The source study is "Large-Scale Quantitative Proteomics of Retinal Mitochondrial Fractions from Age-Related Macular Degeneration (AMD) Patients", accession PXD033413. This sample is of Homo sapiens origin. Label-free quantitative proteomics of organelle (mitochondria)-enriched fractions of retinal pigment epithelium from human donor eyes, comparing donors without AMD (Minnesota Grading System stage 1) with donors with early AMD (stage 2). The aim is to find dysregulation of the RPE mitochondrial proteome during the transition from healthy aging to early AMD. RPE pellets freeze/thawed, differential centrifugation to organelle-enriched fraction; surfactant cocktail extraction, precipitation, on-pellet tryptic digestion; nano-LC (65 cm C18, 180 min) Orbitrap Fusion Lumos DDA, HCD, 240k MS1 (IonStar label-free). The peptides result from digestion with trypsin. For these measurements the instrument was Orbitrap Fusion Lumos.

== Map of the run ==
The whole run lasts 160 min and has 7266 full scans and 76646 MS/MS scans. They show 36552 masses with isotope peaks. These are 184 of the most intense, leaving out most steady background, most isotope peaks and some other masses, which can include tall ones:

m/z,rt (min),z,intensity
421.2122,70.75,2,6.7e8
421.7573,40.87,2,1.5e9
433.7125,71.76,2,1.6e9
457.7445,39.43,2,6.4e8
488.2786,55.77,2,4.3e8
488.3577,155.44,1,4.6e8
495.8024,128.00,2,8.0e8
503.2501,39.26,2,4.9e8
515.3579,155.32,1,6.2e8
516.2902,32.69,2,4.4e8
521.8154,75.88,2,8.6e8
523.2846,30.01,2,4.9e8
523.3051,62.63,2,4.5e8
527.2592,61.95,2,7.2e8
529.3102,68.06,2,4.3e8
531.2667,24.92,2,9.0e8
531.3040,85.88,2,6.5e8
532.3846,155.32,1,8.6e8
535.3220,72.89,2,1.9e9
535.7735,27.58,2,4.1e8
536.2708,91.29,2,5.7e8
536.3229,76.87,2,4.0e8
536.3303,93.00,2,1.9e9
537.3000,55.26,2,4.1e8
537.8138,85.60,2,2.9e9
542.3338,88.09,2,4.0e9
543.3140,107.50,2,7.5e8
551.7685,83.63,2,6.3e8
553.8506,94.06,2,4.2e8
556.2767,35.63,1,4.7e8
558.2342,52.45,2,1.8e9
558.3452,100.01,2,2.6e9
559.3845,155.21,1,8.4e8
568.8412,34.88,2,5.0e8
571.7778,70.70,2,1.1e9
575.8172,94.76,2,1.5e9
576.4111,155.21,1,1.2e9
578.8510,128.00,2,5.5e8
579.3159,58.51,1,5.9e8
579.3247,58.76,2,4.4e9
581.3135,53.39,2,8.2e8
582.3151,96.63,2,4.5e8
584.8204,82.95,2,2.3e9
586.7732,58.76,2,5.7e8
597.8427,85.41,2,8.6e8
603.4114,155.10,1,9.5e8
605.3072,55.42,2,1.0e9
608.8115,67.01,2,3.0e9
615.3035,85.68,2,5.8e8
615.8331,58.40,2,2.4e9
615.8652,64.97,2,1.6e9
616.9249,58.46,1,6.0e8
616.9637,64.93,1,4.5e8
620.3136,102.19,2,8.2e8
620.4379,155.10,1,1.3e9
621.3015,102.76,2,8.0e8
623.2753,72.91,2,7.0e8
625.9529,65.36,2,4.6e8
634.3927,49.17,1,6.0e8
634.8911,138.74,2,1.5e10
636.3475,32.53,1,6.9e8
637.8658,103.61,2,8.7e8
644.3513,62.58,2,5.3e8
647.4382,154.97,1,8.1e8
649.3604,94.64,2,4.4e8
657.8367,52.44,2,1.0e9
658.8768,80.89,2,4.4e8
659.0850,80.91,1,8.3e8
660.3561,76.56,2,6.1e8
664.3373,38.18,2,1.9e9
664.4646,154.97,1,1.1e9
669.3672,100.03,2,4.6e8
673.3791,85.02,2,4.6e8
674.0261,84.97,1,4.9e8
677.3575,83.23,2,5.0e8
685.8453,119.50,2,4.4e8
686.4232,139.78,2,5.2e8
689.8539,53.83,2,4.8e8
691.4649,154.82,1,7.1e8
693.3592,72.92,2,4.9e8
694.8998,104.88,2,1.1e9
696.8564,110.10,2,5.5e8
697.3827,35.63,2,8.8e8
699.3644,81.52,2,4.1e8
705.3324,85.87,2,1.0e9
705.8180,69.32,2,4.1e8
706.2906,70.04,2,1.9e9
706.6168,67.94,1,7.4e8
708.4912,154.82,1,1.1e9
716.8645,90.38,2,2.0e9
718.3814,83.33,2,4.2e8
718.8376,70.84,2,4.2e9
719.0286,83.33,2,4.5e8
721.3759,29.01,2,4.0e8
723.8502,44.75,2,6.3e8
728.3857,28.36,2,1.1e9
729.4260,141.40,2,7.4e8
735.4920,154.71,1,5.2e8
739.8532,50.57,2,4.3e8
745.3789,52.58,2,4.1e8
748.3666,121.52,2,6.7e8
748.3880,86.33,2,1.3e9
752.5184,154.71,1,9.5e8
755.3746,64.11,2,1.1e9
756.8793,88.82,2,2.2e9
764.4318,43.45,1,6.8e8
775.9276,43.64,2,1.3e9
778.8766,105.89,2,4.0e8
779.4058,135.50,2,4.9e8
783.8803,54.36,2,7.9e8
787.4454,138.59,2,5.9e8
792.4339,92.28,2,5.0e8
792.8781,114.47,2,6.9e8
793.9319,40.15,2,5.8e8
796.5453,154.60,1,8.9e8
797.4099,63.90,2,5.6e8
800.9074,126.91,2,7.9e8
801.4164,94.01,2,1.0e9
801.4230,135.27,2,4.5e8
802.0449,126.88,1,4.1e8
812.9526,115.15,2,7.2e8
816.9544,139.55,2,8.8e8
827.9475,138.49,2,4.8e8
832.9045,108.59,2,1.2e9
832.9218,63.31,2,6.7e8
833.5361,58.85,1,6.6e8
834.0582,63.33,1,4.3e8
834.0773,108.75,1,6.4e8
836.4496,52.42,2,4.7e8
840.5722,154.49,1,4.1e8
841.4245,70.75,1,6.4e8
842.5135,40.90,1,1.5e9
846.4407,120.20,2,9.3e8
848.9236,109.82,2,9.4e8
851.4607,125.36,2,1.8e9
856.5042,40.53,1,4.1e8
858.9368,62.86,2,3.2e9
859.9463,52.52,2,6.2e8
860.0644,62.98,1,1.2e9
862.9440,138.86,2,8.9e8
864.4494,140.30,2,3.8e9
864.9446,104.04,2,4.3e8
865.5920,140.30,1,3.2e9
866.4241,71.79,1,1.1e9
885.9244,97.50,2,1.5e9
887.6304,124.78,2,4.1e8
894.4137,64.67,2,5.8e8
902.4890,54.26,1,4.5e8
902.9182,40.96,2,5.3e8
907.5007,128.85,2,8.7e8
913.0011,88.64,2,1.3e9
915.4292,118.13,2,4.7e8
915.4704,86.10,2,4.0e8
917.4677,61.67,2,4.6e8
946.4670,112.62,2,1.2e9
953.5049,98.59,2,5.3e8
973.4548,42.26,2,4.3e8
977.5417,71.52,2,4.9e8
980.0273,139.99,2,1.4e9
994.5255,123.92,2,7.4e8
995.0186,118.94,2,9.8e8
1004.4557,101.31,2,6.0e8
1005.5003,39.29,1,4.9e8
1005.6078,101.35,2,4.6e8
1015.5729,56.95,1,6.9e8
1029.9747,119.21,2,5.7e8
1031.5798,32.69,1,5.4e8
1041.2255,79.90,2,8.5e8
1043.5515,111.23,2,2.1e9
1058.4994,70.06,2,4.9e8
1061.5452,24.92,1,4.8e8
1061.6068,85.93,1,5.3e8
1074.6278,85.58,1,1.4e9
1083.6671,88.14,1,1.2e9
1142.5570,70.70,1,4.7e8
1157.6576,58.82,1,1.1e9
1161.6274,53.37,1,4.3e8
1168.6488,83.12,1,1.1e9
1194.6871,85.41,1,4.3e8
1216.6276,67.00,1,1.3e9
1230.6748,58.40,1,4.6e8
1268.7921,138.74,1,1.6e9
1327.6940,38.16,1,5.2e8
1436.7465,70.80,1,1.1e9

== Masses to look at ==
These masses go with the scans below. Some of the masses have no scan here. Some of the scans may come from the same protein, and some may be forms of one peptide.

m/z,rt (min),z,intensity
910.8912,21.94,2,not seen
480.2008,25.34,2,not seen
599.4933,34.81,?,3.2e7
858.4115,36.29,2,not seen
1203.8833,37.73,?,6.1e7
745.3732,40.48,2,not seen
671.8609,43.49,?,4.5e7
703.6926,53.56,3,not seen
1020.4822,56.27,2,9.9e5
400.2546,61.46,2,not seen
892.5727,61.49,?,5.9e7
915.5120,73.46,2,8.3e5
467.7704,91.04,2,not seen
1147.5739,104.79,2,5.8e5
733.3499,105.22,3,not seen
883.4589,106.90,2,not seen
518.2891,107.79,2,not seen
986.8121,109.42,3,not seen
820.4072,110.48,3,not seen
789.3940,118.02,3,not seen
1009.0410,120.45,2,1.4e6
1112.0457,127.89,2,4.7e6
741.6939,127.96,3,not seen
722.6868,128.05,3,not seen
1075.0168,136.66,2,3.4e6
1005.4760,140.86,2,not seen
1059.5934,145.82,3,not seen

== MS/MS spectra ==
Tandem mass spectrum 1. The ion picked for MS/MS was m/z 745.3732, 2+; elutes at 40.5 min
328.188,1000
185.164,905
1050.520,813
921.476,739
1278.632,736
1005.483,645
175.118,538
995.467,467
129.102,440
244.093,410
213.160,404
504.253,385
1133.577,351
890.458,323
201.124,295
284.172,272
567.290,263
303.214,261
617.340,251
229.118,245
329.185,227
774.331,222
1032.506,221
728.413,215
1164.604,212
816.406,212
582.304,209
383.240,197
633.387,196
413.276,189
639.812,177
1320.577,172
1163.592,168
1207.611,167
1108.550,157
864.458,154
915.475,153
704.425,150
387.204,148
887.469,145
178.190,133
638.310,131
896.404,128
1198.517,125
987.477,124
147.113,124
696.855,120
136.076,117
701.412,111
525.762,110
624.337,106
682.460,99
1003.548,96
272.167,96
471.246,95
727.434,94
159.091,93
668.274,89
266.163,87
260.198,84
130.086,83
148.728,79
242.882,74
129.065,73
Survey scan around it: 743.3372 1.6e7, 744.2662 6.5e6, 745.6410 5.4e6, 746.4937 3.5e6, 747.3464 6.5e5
Proposed peptides:
* GADIKDC(+57.02)LIGSGQR, probability 0.99
Identified fragments: 129.07 [b2], 175.12 [y1], 244.09 [b3], 387.20 [int. C(+57.02)LI], 504.25 [y5], 567.29 [y10²⁺], 617.34 [y6], 890.46 [y8], 987.48 [y9-H2O], 1005.48 [y9], 1133.58 [y10]
Likely co-fragmented peptide: VIDIEGC(+57.02)AHIVHK/2 at m/z 745.89, with 147.11 [y1], 213.16 [b2], 284.17 [y2], 328.19 [b3], 383.24 [y3], 633.39 [y5], 704.43 [y6], 921.48 [y8], 995.47 [b9], 1050.52 [y9], 1108.55 [b10], 1207.61 [b11], 1278.63 [y11]

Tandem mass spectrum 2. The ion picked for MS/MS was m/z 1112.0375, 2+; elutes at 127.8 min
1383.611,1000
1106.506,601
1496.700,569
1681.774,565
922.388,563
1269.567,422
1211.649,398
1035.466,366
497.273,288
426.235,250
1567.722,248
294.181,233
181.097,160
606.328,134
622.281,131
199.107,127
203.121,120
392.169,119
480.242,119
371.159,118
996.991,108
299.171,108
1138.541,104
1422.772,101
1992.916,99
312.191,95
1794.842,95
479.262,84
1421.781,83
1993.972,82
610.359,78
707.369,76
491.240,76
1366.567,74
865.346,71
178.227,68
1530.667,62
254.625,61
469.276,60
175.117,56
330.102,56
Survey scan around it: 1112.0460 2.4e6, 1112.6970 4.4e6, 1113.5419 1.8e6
Proposed peptides:
* MVPTINAINYALGNEM(+57.02)VC(+57.02)R, probability 0.50
Identified fragments: 175.12 [y1], 181.10 [int. PT-H2O], 199.11 [int. PT], 203.12 [a2], 294.18 [int. PTI-H2O], 299.17 [int. INA], 312.19 [int. PTI], 426.24 [int. PTIN], 497.27 [int. PTINA], 622.28 [y4], 922.39 [y7], 996.99 [y17²⁺], 1035.47 [y8], 1106.51 [y9], 1269.57 [y10], 1366.57 [y11-NH3], 1383.61 [y11], 1496.70 [y12], 1567.72 [y13], 1681.77 [y14], 1794.84 [y15]

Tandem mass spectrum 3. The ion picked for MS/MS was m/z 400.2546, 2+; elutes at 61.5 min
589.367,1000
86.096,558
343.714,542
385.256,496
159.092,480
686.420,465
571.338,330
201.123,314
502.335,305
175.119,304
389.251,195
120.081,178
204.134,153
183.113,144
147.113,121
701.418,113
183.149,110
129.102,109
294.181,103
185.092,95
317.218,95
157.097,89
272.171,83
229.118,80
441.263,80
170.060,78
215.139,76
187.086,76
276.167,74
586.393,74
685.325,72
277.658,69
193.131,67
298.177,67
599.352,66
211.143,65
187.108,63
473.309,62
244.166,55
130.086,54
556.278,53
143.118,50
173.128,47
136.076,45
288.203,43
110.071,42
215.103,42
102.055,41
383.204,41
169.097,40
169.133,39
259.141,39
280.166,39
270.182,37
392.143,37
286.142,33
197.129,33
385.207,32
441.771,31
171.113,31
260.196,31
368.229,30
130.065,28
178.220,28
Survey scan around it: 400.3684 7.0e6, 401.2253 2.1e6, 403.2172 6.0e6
Proposed peptides:
* LPSLLTR, probability 0.99
Identified fragments: 86.10 [immonium L/I], 157.10 [int. PS-CO], 173.13 [int. SL-CO], 175.12 [y1], 183.11 [int. SL-H2O], 183.15 [a2], 185.09 [int. PS], 193.13 [b2-H2O], 197.13 [int. LT-H2O], 201.12 [int. SL], 211.14 [b2], 215.14 [int. LT], 259.14 [y2-NH3], 270.18 [a3], 276.17 [y2], 280.17 [b3-H2O], 298.18 [b3], 343.71 [y6²⁺], 389.25 [y3], 502.34 [y4], 589.37 [y5], 686.42 [y6]

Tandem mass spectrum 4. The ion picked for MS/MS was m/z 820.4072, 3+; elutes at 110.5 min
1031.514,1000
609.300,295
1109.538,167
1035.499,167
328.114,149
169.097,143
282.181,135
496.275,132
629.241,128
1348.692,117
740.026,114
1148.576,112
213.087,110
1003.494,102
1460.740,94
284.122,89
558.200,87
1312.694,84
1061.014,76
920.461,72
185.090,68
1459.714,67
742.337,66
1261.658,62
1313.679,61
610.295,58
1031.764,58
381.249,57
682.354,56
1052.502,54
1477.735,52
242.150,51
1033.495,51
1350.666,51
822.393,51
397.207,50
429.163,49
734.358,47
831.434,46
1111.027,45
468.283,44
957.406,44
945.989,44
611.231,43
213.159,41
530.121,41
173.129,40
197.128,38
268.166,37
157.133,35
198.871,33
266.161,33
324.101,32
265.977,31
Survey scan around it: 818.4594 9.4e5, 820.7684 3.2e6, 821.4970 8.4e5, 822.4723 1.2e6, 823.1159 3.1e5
Proposed peptides:
* GALPDDTEALQSLIDTHKEFMK, probability 0.90
Identified fragments: 242.15 [b3], 282.18 [int. ALP], 328.11 [int. PDD], 397.21 [int. ALPD], 429.16 [int. PDDT], 558.20 [int. PDDTE], 629.24 [int. PDDTEA], 682.35 [y5], 740.03 [y19³⁺], 920.46 [y7], 945.99 [y16²⁺], 1003.49 [y17²⁺], 1035.50 [y8], 1052.50 [y18-NH3²⁺], 1061.01 [y18²⁺], 1109.54 [y19²⁺], 1148.58 [y9], 1261.66 [y10], 1348.69 [y11], 1459.71 [y12-NH3]
Likely co-fragmented peptide: VLDPAIPIPDPYSSR/2 at m/z 820.44, with 213.16 [b2], 496.28 [b5], 609.30 [y5], 1031.51 [y9], 1312.69 [y12]

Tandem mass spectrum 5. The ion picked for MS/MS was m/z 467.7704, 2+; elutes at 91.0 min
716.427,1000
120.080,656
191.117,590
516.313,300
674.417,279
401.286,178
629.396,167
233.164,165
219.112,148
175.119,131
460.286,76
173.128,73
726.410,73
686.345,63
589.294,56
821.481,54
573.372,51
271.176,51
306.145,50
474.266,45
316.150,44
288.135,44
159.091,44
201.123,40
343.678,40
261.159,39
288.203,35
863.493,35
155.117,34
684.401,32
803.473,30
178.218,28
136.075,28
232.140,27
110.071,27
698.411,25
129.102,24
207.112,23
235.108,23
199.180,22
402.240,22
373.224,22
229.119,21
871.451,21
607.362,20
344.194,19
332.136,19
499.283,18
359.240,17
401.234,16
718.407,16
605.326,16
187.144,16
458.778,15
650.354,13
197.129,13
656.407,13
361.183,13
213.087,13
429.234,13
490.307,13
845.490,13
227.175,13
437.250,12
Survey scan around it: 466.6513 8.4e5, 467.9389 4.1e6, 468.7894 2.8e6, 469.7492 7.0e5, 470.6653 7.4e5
Proposed peptides:
* AFSIDIIR, probability 0.99
Identified fragments: 120.08 [immonium F], 173.13 [int. SI-CO], 175.12 [y1], 191.12 [a2], 199.18 [int. II-CO], 201.12 [int. SI], 207.11 [int. FS-CO], 219.11 [b2], 227.18 [int. II], 229.12 [int. ID], 235.11 [int. FS], 271.18 [y2-NH3], 288.14 [b3-H2O], 288.20 [y2], 306.15 [b3], 316.15 [int. SID], 401.29 [y3], 429.23 [int. SIDI], 499.28 [y4-NH3], 516.31 [y4], 629.40 [y5], 716.43 [y6], 845.49 [y7-H2O], 863.49 [y7]
Likely co-fragmented peptide: LFTLTALR/2 at m/z 467.79, with 261.16 [b2], 359.24 [y3], 460.29 [y4], 573.37 [y5], 674.42 [y6], 821.48 [y7]

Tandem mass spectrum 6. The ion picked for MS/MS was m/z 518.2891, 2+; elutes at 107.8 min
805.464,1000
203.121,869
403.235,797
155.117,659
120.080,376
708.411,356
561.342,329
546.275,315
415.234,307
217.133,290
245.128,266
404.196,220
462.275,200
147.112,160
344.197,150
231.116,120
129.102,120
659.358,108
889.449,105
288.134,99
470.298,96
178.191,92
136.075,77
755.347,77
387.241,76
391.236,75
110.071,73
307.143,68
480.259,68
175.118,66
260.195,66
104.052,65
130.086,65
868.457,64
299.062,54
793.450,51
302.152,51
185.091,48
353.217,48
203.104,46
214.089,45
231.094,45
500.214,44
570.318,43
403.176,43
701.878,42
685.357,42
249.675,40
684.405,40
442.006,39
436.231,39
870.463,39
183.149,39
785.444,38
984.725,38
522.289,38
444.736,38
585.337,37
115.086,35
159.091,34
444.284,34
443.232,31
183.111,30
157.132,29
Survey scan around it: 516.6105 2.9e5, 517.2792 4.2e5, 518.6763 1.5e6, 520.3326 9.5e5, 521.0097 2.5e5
Proposed peptides:
* VMPFVAMIK, probability 0.99
Identified fragments: 104.05 [immonium M], 120.08 [immonium F], 129.10 [y1-H2O], 130.09 [y1-NH3], 147.11 [y1], 203.12 [a2], 217.13 [int. PF-CO], 231.12 [b2], 245.13 [int. PF], 260.20 [y2], 302.15 [int. VAM], 344.20 [int. PFV], 391.24 [y3], 403.24 [y7²⁺], 415.23 [int. PFVA], 462.28 [y4], 546.28 [int. PFVAM], 561.34 [y5], 659.36 [int. PFVAMI], 708.41 [y6], 805.46 [y7]

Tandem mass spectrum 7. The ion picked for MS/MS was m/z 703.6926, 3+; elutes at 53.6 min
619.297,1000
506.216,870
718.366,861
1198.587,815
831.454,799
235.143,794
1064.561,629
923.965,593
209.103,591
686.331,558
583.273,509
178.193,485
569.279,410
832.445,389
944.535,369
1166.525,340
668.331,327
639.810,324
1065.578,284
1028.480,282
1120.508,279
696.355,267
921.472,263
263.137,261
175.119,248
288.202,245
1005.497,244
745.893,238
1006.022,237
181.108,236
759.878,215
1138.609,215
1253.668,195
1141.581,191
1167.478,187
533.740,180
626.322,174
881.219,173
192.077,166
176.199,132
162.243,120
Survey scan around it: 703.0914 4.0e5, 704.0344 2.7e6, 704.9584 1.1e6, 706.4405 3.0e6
Proposed peptides:
* VYGTVAHQDGHLLVLGGC(+57.02)GR, probability 0.99
Identified fragments: 175.12 [y1], 181.11 [int. AH-CO], 209.10 [int. AH], 235.14 [a2], 263.14 [b2], 506.22 [y5], 583.27 [b11²⁺], 619.30 [y6], 639.81 [b12²⁺], 696.36 [b13²⁺], 718.37 [y7], 745.89 [b14²⁺], 759.88 [y14²⁺], 831.45 [y8], 923.97 [y18²⁺], 944.54 [y9], 1005.50 [y19²⁺], 1028.48 [b10], 1064.56 [y10-NH3], 1138.61 [y11]

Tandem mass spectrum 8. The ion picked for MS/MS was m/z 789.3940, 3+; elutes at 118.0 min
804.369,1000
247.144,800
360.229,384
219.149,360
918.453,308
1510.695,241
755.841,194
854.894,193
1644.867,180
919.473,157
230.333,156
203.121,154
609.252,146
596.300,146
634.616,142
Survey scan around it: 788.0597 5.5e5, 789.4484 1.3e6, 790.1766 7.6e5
Proposed peptides:
* VFLLGQTPPEDNHPDLSDMLK, probability 0.90
Identified fragments: 219.15 [a2], 247.14 [b2], 360.23 [b3], 755.84 [y13²⁺], 804.37 [y14²⁺], 854.89 [y15²⁺], 918.45 [y8], 1510.70 [y13]

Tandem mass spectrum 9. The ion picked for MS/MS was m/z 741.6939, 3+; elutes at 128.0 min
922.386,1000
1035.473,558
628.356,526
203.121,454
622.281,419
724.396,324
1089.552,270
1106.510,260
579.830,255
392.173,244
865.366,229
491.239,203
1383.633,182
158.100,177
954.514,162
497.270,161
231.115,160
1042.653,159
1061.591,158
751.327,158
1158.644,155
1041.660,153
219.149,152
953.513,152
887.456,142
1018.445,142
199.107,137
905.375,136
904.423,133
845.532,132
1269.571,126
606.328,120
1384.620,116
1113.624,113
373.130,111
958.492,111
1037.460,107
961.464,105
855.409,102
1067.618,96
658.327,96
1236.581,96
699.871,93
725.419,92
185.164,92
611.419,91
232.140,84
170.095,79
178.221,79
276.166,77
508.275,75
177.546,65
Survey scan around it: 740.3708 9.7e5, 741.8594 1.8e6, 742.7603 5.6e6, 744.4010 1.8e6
Proposed peptides: unassigned

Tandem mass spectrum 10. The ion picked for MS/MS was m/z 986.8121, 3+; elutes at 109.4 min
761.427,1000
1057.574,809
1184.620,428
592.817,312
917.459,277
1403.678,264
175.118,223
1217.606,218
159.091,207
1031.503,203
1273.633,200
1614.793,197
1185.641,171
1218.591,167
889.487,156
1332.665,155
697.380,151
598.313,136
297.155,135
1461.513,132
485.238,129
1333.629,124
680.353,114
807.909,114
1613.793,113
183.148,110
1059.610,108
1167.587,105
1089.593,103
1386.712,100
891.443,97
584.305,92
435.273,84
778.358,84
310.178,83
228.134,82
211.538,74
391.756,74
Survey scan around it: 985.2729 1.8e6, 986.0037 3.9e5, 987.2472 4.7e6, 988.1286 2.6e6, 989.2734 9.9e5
Proposed peptides:
* IEQNLVLNC(+57.02)TC(+57.02)PIADC(+57.02)PAQPTGAFIR, probability 0.90
Identified fragments: 175.12 [y1], 228.13 [int. NL], 297.16 [int. PAQ], 435.27 [y3], 485.24 [b4], 598.31 [b5], 680.35 [b6-NH3], 697.38 [b6], 761.43 [y7], 889.49 [y8], 1057.57 [y10], 1167.59 [b10-H2O], 1217.61 [y11], 1403.68 [y13], 1613.79 [y15], 1614.79 [y15+i]
Likely co-fragmented peptide: DTANWLEINPDTGAISTR/2 at m/z 987.48, with 917.46 [y9], 1031.50 [y10], 1273.63 [y12], 1386.71 [y13]

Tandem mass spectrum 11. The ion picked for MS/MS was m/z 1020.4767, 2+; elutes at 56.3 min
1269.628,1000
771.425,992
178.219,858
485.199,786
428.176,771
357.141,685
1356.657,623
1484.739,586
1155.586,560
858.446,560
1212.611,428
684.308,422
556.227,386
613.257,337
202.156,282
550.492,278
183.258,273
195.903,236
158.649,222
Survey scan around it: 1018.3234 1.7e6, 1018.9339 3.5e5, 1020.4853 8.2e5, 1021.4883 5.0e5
Proposed peptides:
* (+42.01)-GEAGAGAGASGGPEASPEAEVVK, probability 0.99
Identified fragments: 357.14 [b4], 428.18 [b5], 485.20 [b6], 556.23 [b7], 613.26 [b8], 771.43 [y7], 858.45 [y8], 1155.59 [y11], 1212.61 [y12], 1269.63 [y13], 1356.66 [y14], 1484.74 [y16]

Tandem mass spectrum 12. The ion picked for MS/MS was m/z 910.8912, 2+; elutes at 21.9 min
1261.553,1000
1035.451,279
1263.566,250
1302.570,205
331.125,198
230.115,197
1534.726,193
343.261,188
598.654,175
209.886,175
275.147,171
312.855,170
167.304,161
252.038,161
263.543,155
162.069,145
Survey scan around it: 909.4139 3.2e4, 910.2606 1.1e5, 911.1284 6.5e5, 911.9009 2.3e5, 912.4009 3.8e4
Proposed peptides:
* SGGETQPEGEGETETQGK, probability 0.60
Identified fragments: 331.13 [b4], 1035.45 [y10], 1261.55 [y12]

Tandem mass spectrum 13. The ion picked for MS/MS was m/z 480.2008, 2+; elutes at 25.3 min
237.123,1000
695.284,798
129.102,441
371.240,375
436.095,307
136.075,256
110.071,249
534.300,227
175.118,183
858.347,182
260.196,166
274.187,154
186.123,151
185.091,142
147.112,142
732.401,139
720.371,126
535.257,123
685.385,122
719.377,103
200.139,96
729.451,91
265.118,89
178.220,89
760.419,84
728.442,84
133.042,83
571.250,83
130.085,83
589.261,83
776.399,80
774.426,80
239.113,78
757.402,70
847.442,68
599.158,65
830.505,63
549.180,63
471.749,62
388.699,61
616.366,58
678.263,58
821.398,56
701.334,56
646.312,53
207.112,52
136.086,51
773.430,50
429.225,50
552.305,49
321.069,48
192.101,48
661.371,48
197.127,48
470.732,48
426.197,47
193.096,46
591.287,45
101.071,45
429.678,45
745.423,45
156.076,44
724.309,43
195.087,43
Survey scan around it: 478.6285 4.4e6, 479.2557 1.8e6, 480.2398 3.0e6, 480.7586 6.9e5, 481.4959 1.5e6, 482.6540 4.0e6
Proposed peptides:
* TYC(+57.02)C(+57.02)DLK, probability 0.99
Identified fragments: 129.10 [y1-H2O], 130.09 [y1-NH3], 133.04 [immonium C(cam)], 136.08 [immonium Y], 147.11 [y1], 237.12 [a2], 260.20 [y2], 265.12 [b2], 429.68 [y6²⁺], 436.10 [int. C(+57.02)C(+57.02)D], 535.26 [y4], 549.18 [int. C(+57.02)C(+57.02)DL], 599.16 [int. YC(+57.02)C(+57.02)D], 678.26 [y5-NH3], 695.28 [y5], 858.35 [y6]

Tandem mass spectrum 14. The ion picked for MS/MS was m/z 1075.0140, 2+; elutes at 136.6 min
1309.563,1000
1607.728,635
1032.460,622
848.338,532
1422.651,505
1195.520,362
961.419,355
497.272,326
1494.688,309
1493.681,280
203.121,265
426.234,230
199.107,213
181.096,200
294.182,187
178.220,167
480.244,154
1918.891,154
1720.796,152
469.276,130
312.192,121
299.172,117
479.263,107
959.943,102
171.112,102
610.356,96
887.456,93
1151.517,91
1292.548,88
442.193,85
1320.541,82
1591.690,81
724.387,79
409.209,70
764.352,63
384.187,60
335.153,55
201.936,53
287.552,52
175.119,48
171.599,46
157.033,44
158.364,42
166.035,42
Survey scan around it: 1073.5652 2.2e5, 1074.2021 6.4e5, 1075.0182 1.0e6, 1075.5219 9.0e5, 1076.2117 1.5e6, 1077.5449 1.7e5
Proposed peptides:
* MVPTINAINYALGN(-17.03)EMVC(+57.02)R, probability 0.70
Identified fragments: 171.11 [int. LG], 175.12 [y1], 181.10 [int. PT-H2O], 199.11 [int. PT], 203.12 [a2], 294.18 [int. PTI-H2O], 299.17 [int. INA], 312.19 [int. PTI], 335.15 [y2], 426.23 [int. PTIN], 497.27 [int. PTINA], 610.36 [int. PTINAI], 848.34 [y7], 961.42 [y8], 1032.46 [y9], 1195.52 [y10], 1292.55 [y11-NH3], 1309.56 [y11], 1422.65 [y12], 1493.68 [y13], 1494.69 [y13+i], 1607.73 [y14], 1720.80 [y15], 1918.89 [y17]

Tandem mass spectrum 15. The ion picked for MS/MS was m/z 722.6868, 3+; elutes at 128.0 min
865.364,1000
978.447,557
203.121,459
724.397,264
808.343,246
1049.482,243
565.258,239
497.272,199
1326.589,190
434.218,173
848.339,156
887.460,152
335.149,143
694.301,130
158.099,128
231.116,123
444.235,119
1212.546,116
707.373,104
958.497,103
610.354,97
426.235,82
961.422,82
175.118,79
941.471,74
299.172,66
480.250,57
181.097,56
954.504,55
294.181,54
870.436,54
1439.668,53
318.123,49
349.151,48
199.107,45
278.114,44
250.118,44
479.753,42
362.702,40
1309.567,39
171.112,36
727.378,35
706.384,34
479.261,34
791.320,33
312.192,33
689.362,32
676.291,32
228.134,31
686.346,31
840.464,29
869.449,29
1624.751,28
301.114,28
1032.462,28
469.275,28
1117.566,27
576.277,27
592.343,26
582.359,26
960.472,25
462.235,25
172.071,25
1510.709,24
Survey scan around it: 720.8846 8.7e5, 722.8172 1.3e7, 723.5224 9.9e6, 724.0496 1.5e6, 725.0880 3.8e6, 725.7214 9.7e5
Proposed peptides:
* MVPTINAINYALGNEMVC(+57.02)R, probability 0.99
Identified fragments: 171.11 [int. LG], 172.07 [int. GN], 175.12 [y1], 181.10 [int. PT-H2O], 199.11 [int. PT], 203.12 [a2], 228.13 [int. IN], 231.12 [b2], 250.12 [int. NY-CO], 278.11 [int. NY], 294.18 [int. PTI-H2O], 299.17 [int. INA], 301.11 [int. GNE], 312.19 [int. PTI], 318.12 [y2-NH3], 335.15 [y2], 349.15 [int. NYA], 426.24 [int. PTIN], 434.22 [y3], 462.24 [int. AINY], 497.27 [int. PTINA], 565.26 [y4], 610.35 [int. PTINAI], 676.29 [y5-H2O], 694.30 [y5], 727.38 [b7], 791.32 [y6-NH3], 808.34 [y6], 840.46 [b8], 848.34 [y7-NH3], 865.36 [y7], 954.50 [b9], 961.42 [y8-NH3], 978.45 [y8], 1032.46 [y9-NH3], 1049.48 [y9], 1117.57 [b10], 1212.55 [y10], 1309.57 [y11-NH3], 1326.59 [y11], 1439.67 [y12], 1510.71 [y13], 1624.75 [y14]

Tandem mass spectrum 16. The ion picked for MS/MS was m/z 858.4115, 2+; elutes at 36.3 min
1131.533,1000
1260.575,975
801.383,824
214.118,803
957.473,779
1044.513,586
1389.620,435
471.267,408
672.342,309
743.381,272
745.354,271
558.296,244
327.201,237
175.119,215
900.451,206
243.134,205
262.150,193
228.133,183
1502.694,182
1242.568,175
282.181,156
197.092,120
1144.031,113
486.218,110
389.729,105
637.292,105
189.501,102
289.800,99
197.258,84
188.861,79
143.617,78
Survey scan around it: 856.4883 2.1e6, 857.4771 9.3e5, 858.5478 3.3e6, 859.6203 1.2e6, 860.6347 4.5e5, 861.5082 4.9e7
Proposed peptides:
* VNLEESSGVENSPAGAR, probability 0.99
Identified fragments: 175.12 [y1], 197.09 [b2-NH3], 214.12 [b2], 228.13 [int. NL], 243.13 [int. LE], 327.20 [b3], 471.27 [y5], 486.22 [int. NLEE], 558.30 [y6], 672.34 [y7], 801.38 [y8], 900.45 [y9], 957.47 [y10], 1044.51 [y11], 1131.53 [y12], 1242.57 [y13-H2O], 1260.58 [y13], 1389.62 [y14], 1502.69 [y15]

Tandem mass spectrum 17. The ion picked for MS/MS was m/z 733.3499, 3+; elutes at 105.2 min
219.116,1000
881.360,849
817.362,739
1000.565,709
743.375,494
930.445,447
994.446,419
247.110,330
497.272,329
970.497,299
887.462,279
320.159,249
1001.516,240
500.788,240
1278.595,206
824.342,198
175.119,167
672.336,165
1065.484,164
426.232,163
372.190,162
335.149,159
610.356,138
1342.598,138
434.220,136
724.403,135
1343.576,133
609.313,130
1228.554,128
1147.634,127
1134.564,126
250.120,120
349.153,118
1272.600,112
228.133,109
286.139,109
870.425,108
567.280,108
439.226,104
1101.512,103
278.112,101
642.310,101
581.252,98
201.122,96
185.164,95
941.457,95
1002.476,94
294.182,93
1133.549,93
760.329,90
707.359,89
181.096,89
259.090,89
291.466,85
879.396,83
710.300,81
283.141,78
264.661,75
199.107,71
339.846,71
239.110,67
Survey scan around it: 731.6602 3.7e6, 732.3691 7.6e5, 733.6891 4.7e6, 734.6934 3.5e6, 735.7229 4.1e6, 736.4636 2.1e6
Against scan 15, the neutral mass is about 31.99 Da heavier. The peaks in common include scan 15's y1, y2 and y3.
Proposed peptides:
* M(+15.99)VPTINAINYALGNEM(+15.99)VC(+57.02)R, probability 0.99
Identified fragments: 175.12 [y1], 181.10 [int. PT-H2O], 199.11 [int. PT], 219.12 [a2], 228.13 [int. IN], 247.11 [b2], 250.12 [int. NY-CO], 278.11 [int. NY], 335.15 [y2], 349.15 [int. NYA], 426.23 [int. PTIN], 434.22 [y3], 497.27 [int. PTINA], 581.25 [y4], 610.36 [int. PTINAI], 672.34 [b6], 710.30 [y5], 743.38 [b7], 817.36 [y7-CH4SO], 824.34 [y6], 881.36 [y7], 930.45 [y8-CH4SO], 970.50 [b9], 994.45 [y8], 1065.48 [y9], 1133.55 [b10], 1228.55 [y10], 1278.60 [y11-CH4SO], 1342.60 [y11]

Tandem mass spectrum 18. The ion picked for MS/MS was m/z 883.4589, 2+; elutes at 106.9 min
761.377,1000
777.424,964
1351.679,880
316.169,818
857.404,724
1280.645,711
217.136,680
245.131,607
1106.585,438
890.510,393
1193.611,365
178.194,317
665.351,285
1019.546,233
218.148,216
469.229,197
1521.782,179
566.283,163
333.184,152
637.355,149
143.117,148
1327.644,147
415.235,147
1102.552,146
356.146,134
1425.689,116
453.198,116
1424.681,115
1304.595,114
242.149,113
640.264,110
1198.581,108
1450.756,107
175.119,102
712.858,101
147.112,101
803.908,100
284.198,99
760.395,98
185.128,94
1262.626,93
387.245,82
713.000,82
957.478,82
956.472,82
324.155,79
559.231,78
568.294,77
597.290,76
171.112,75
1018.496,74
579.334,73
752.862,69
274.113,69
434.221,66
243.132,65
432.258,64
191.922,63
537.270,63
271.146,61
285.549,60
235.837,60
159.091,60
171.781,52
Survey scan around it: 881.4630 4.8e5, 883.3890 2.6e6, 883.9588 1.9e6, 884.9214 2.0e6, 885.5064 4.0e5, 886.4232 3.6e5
Proposed peptides:
* MLAVASSSEIPTFVTGR, probability 0.99
Identified fragments: 143.12 [int. AV-CO], 171.11 [int. AV], 175.12 [y1], 185.13 [int. LA], 217.14 [a2], 242.15 [int. AVA], 243.13 [int. EI], 245.13 [b2], 284.20 [int. LAV], 316.17 [b3], 333.18 [y3], 415.24 [b4], 432.26 [y4], 579.33 [y5], 760.40 [y7-NH3], 777.42 [y7], 890.51 [y8], 1019.55 [y9], 1106.59 [y10], 1193.61 [y11], 1262.63 [y12-H2O], 1280.65 [y12], 1351.68 [y13], 1450.76 [y14], 1521.78 [y15]
Likely co-fragmented peptide: MLPPEELVPYYTDAK/2 at m/z 883.44, with 147.11 [y1], 218.15 [y2], 434.22 [y4], 597.29 [y5], 857.40 [y7], 956.47 [y8], 1327.64 [y11]

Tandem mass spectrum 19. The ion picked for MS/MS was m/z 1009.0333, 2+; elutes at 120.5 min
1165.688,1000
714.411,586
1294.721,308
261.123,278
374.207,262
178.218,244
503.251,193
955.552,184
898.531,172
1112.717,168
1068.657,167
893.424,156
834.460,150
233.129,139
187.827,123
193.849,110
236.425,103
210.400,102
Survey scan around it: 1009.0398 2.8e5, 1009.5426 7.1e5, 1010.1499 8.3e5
Proposed peptides:
* DSFPYLEPLGAIPDVQKK, probability 0.90
Identified fragments: 233.13 [int. PY-CO], 261.12 [int. PY], 374.21 [int. PYL], 503.25 [int. PYLE], 714.41 [y6], 834.46 [y15²⁺], 898.53 [y8], 955.55 [y9], 1165.69 [y11], 1294.72 [y12]

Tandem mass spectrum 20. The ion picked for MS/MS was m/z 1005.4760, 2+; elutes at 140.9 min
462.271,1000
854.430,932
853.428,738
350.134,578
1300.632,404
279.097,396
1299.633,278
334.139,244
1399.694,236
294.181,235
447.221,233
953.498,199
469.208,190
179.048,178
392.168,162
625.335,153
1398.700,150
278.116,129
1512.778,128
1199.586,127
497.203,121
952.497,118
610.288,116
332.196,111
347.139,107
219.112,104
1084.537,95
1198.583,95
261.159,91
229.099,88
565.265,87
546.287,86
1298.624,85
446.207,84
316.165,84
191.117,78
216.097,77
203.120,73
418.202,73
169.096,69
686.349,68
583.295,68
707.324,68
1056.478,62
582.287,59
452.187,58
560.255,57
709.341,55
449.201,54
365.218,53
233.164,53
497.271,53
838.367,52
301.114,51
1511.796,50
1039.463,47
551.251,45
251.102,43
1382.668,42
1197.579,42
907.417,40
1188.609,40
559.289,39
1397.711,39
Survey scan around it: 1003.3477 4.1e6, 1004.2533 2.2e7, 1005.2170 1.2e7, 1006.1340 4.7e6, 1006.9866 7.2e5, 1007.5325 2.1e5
Proposed peptides:
* MVPTINAINYALGNEMVC(+57.02), probability 0.60
Identified fragments: 179.05 [y1], 203.12 [a2], 278.12 [y2], 1188.61 [b11]

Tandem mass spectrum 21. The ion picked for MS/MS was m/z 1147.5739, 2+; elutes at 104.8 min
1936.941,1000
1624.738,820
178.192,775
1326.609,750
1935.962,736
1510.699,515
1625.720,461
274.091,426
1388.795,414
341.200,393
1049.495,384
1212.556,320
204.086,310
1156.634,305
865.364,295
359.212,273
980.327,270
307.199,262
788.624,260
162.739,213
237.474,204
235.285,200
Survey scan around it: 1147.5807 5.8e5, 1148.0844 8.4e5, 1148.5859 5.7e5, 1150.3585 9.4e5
Against scan 15, the neutral mass is about 128.09 Da heavier. Shared peaks include that scan's y7, y9, y10, y11, y13 and y14. Moved by the same mass: scan 15's b2 to 359.21 (b3 here).
Proposed peptides:
* KMVPTINAINYALGNEMVC(+57.02)R, probability 0.90
Identified fragments: 341.20 [b3-H2O], 359.21 [b3], 865.36 [y7], 1049.50 [y9], 1212.56 [y10], 1326.61 [y11], 1510.70 [y13], 1624.74 [y14], 1935.96 [y17]

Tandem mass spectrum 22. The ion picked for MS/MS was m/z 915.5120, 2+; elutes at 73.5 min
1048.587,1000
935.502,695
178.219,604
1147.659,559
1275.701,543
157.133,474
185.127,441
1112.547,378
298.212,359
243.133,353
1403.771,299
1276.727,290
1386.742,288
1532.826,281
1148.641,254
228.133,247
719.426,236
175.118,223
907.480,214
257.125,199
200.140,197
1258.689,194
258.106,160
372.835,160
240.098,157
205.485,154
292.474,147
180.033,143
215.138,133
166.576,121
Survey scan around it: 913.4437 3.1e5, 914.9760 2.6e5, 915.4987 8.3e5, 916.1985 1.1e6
Proposed peptides:
* AILEQQVLSEELTTKK, probability 0.99
Identified fragments: 157.13 [a2], 185.13 [b2], 200.14 [int. QV-CO], 215.14 [int. LT], 228.13 [int. QV], 240.10 [int. EQ-H2O], 243.13 [int. LE], 257.13 [int. QQ], 258.11 [int. EQ], 298.21 [b3], 719.43 [y6], 935.50 [y8], 1048.59 [y9], 1147.66 [y10], 1258.69 [y11-NH3], 1275.70 [y11], 1386.74 [y12-NH3], 1403.77 [y12], 1532.83 [y13]

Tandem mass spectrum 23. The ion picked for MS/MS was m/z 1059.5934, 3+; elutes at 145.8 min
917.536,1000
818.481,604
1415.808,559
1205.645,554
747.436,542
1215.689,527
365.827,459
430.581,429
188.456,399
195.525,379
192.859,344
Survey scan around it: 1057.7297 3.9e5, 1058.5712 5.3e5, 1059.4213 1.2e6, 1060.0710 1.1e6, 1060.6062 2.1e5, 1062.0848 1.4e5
Proposed peptides:
* TPC(+57.02)HLLVLSLALADSGISLNALVAATSSLLR, probability 0.60
Identified fragments: 747.44 [y7], 818.48 [y8], 917.54 [y9], 1205.65 [b11], 1215.69 [y12], 1415.81 [y14]

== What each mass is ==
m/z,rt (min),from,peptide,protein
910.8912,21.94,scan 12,SGGETQPEGEGETETQGK (uncertain),"SLC24A1, if the peptide is right"
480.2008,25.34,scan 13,TYC(+57.02)C(+57.02)DLK,MTCH2
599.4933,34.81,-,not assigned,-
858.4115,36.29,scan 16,VNLEESSGVENSPAGAR,SCFD1
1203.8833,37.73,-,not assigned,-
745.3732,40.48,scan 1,GADIKDC(+57.02)LIGSGQR,EIF2B3
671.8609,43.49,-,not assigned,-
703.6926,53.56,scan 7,VYGTVAHQDGHLLVLGGC(+57.02)GR,KLHDC8B
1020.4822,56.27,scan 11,(+42.01)-GEAGAGAGASGGPEASPEAEVVK,HGH1
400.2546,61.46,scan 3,LPSLLTR,SLC24A1
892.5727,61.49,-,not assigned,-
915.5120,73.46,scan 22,AILEQQVLSEELTTKK,MACF1
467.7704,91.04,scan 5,AFSIDIIR,MACF1
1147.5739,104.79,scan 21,KMVPTINAINYALGNEMVC(+57.02)R,RGR
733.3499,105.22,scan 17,M(+15.99)VPTINAINYALGNEM(+15.99)VC(+57.02)R,RGR
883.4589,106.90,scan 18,MLAVASSSEIPTFVTGR,CUL9
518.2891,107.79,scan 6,VMPFVAMIK,LARS1
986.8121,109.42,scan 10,IEQNLVLNC(+57.02)TC(+57.02)PIADC(+57.02)PAQPTGAFIR,CUL9
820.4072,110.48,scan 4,GALPDDTEALQSLIDTHKEFMK,MACF1
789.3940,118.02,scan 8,VFLLGQTPPEDNHPDLSDMLK,B3GNT2
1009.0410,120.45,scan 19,DSFPYLEPLGAIPDVQKK,PLCL1
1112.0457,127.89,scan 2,MVPTINAINYALGNEM(+57.02)VC(+57.02)R (uncertain),"RGR, if the peptide is right"
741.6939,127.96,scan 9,not assigned,-
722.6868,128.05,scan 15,MVPTINAINYALGNEMVC(+57.02)R,RGR
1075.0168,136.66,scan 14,MVPTINAINYALGN(-17.03)EMVC(+57.02)R (uncertain),"RGR, if the peptide is right"
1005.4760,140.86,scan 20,MVPTINAINYALGNEMVC(+57.02) (uncertain),"RGR, if the peptide is right"
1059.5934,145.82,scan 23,TPC(+57.02)HLLVLSLALADSGISLNALVAATSSLLR (uncertain),"RGR, if the peptide is right"

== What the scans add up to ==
- Scans 4, 5 and 22: 3 peptides of Microtubule-actin cross-linking factor 1, isoforms 1/2/3/4/5 (MACF1, Q9UPN3). These scans cover residues 1463-1478, 5716-5723 and 6796-6817 of its 7388 residues.
- Scans 10 and 18: 2 peptides of Cullin-9 (CUL9, Q8IWT3). These scans cover residues 800-816 and 2105-2130 of its 2517 residues.
- Scans 15, 17 and 21: 2 peptides of RPE-retinal G protein-coupled receptor (RGR, P47804). These scans cover residues 255-274 of its 291 residues. Scans 2, 14, 20 and 23 may belong here too.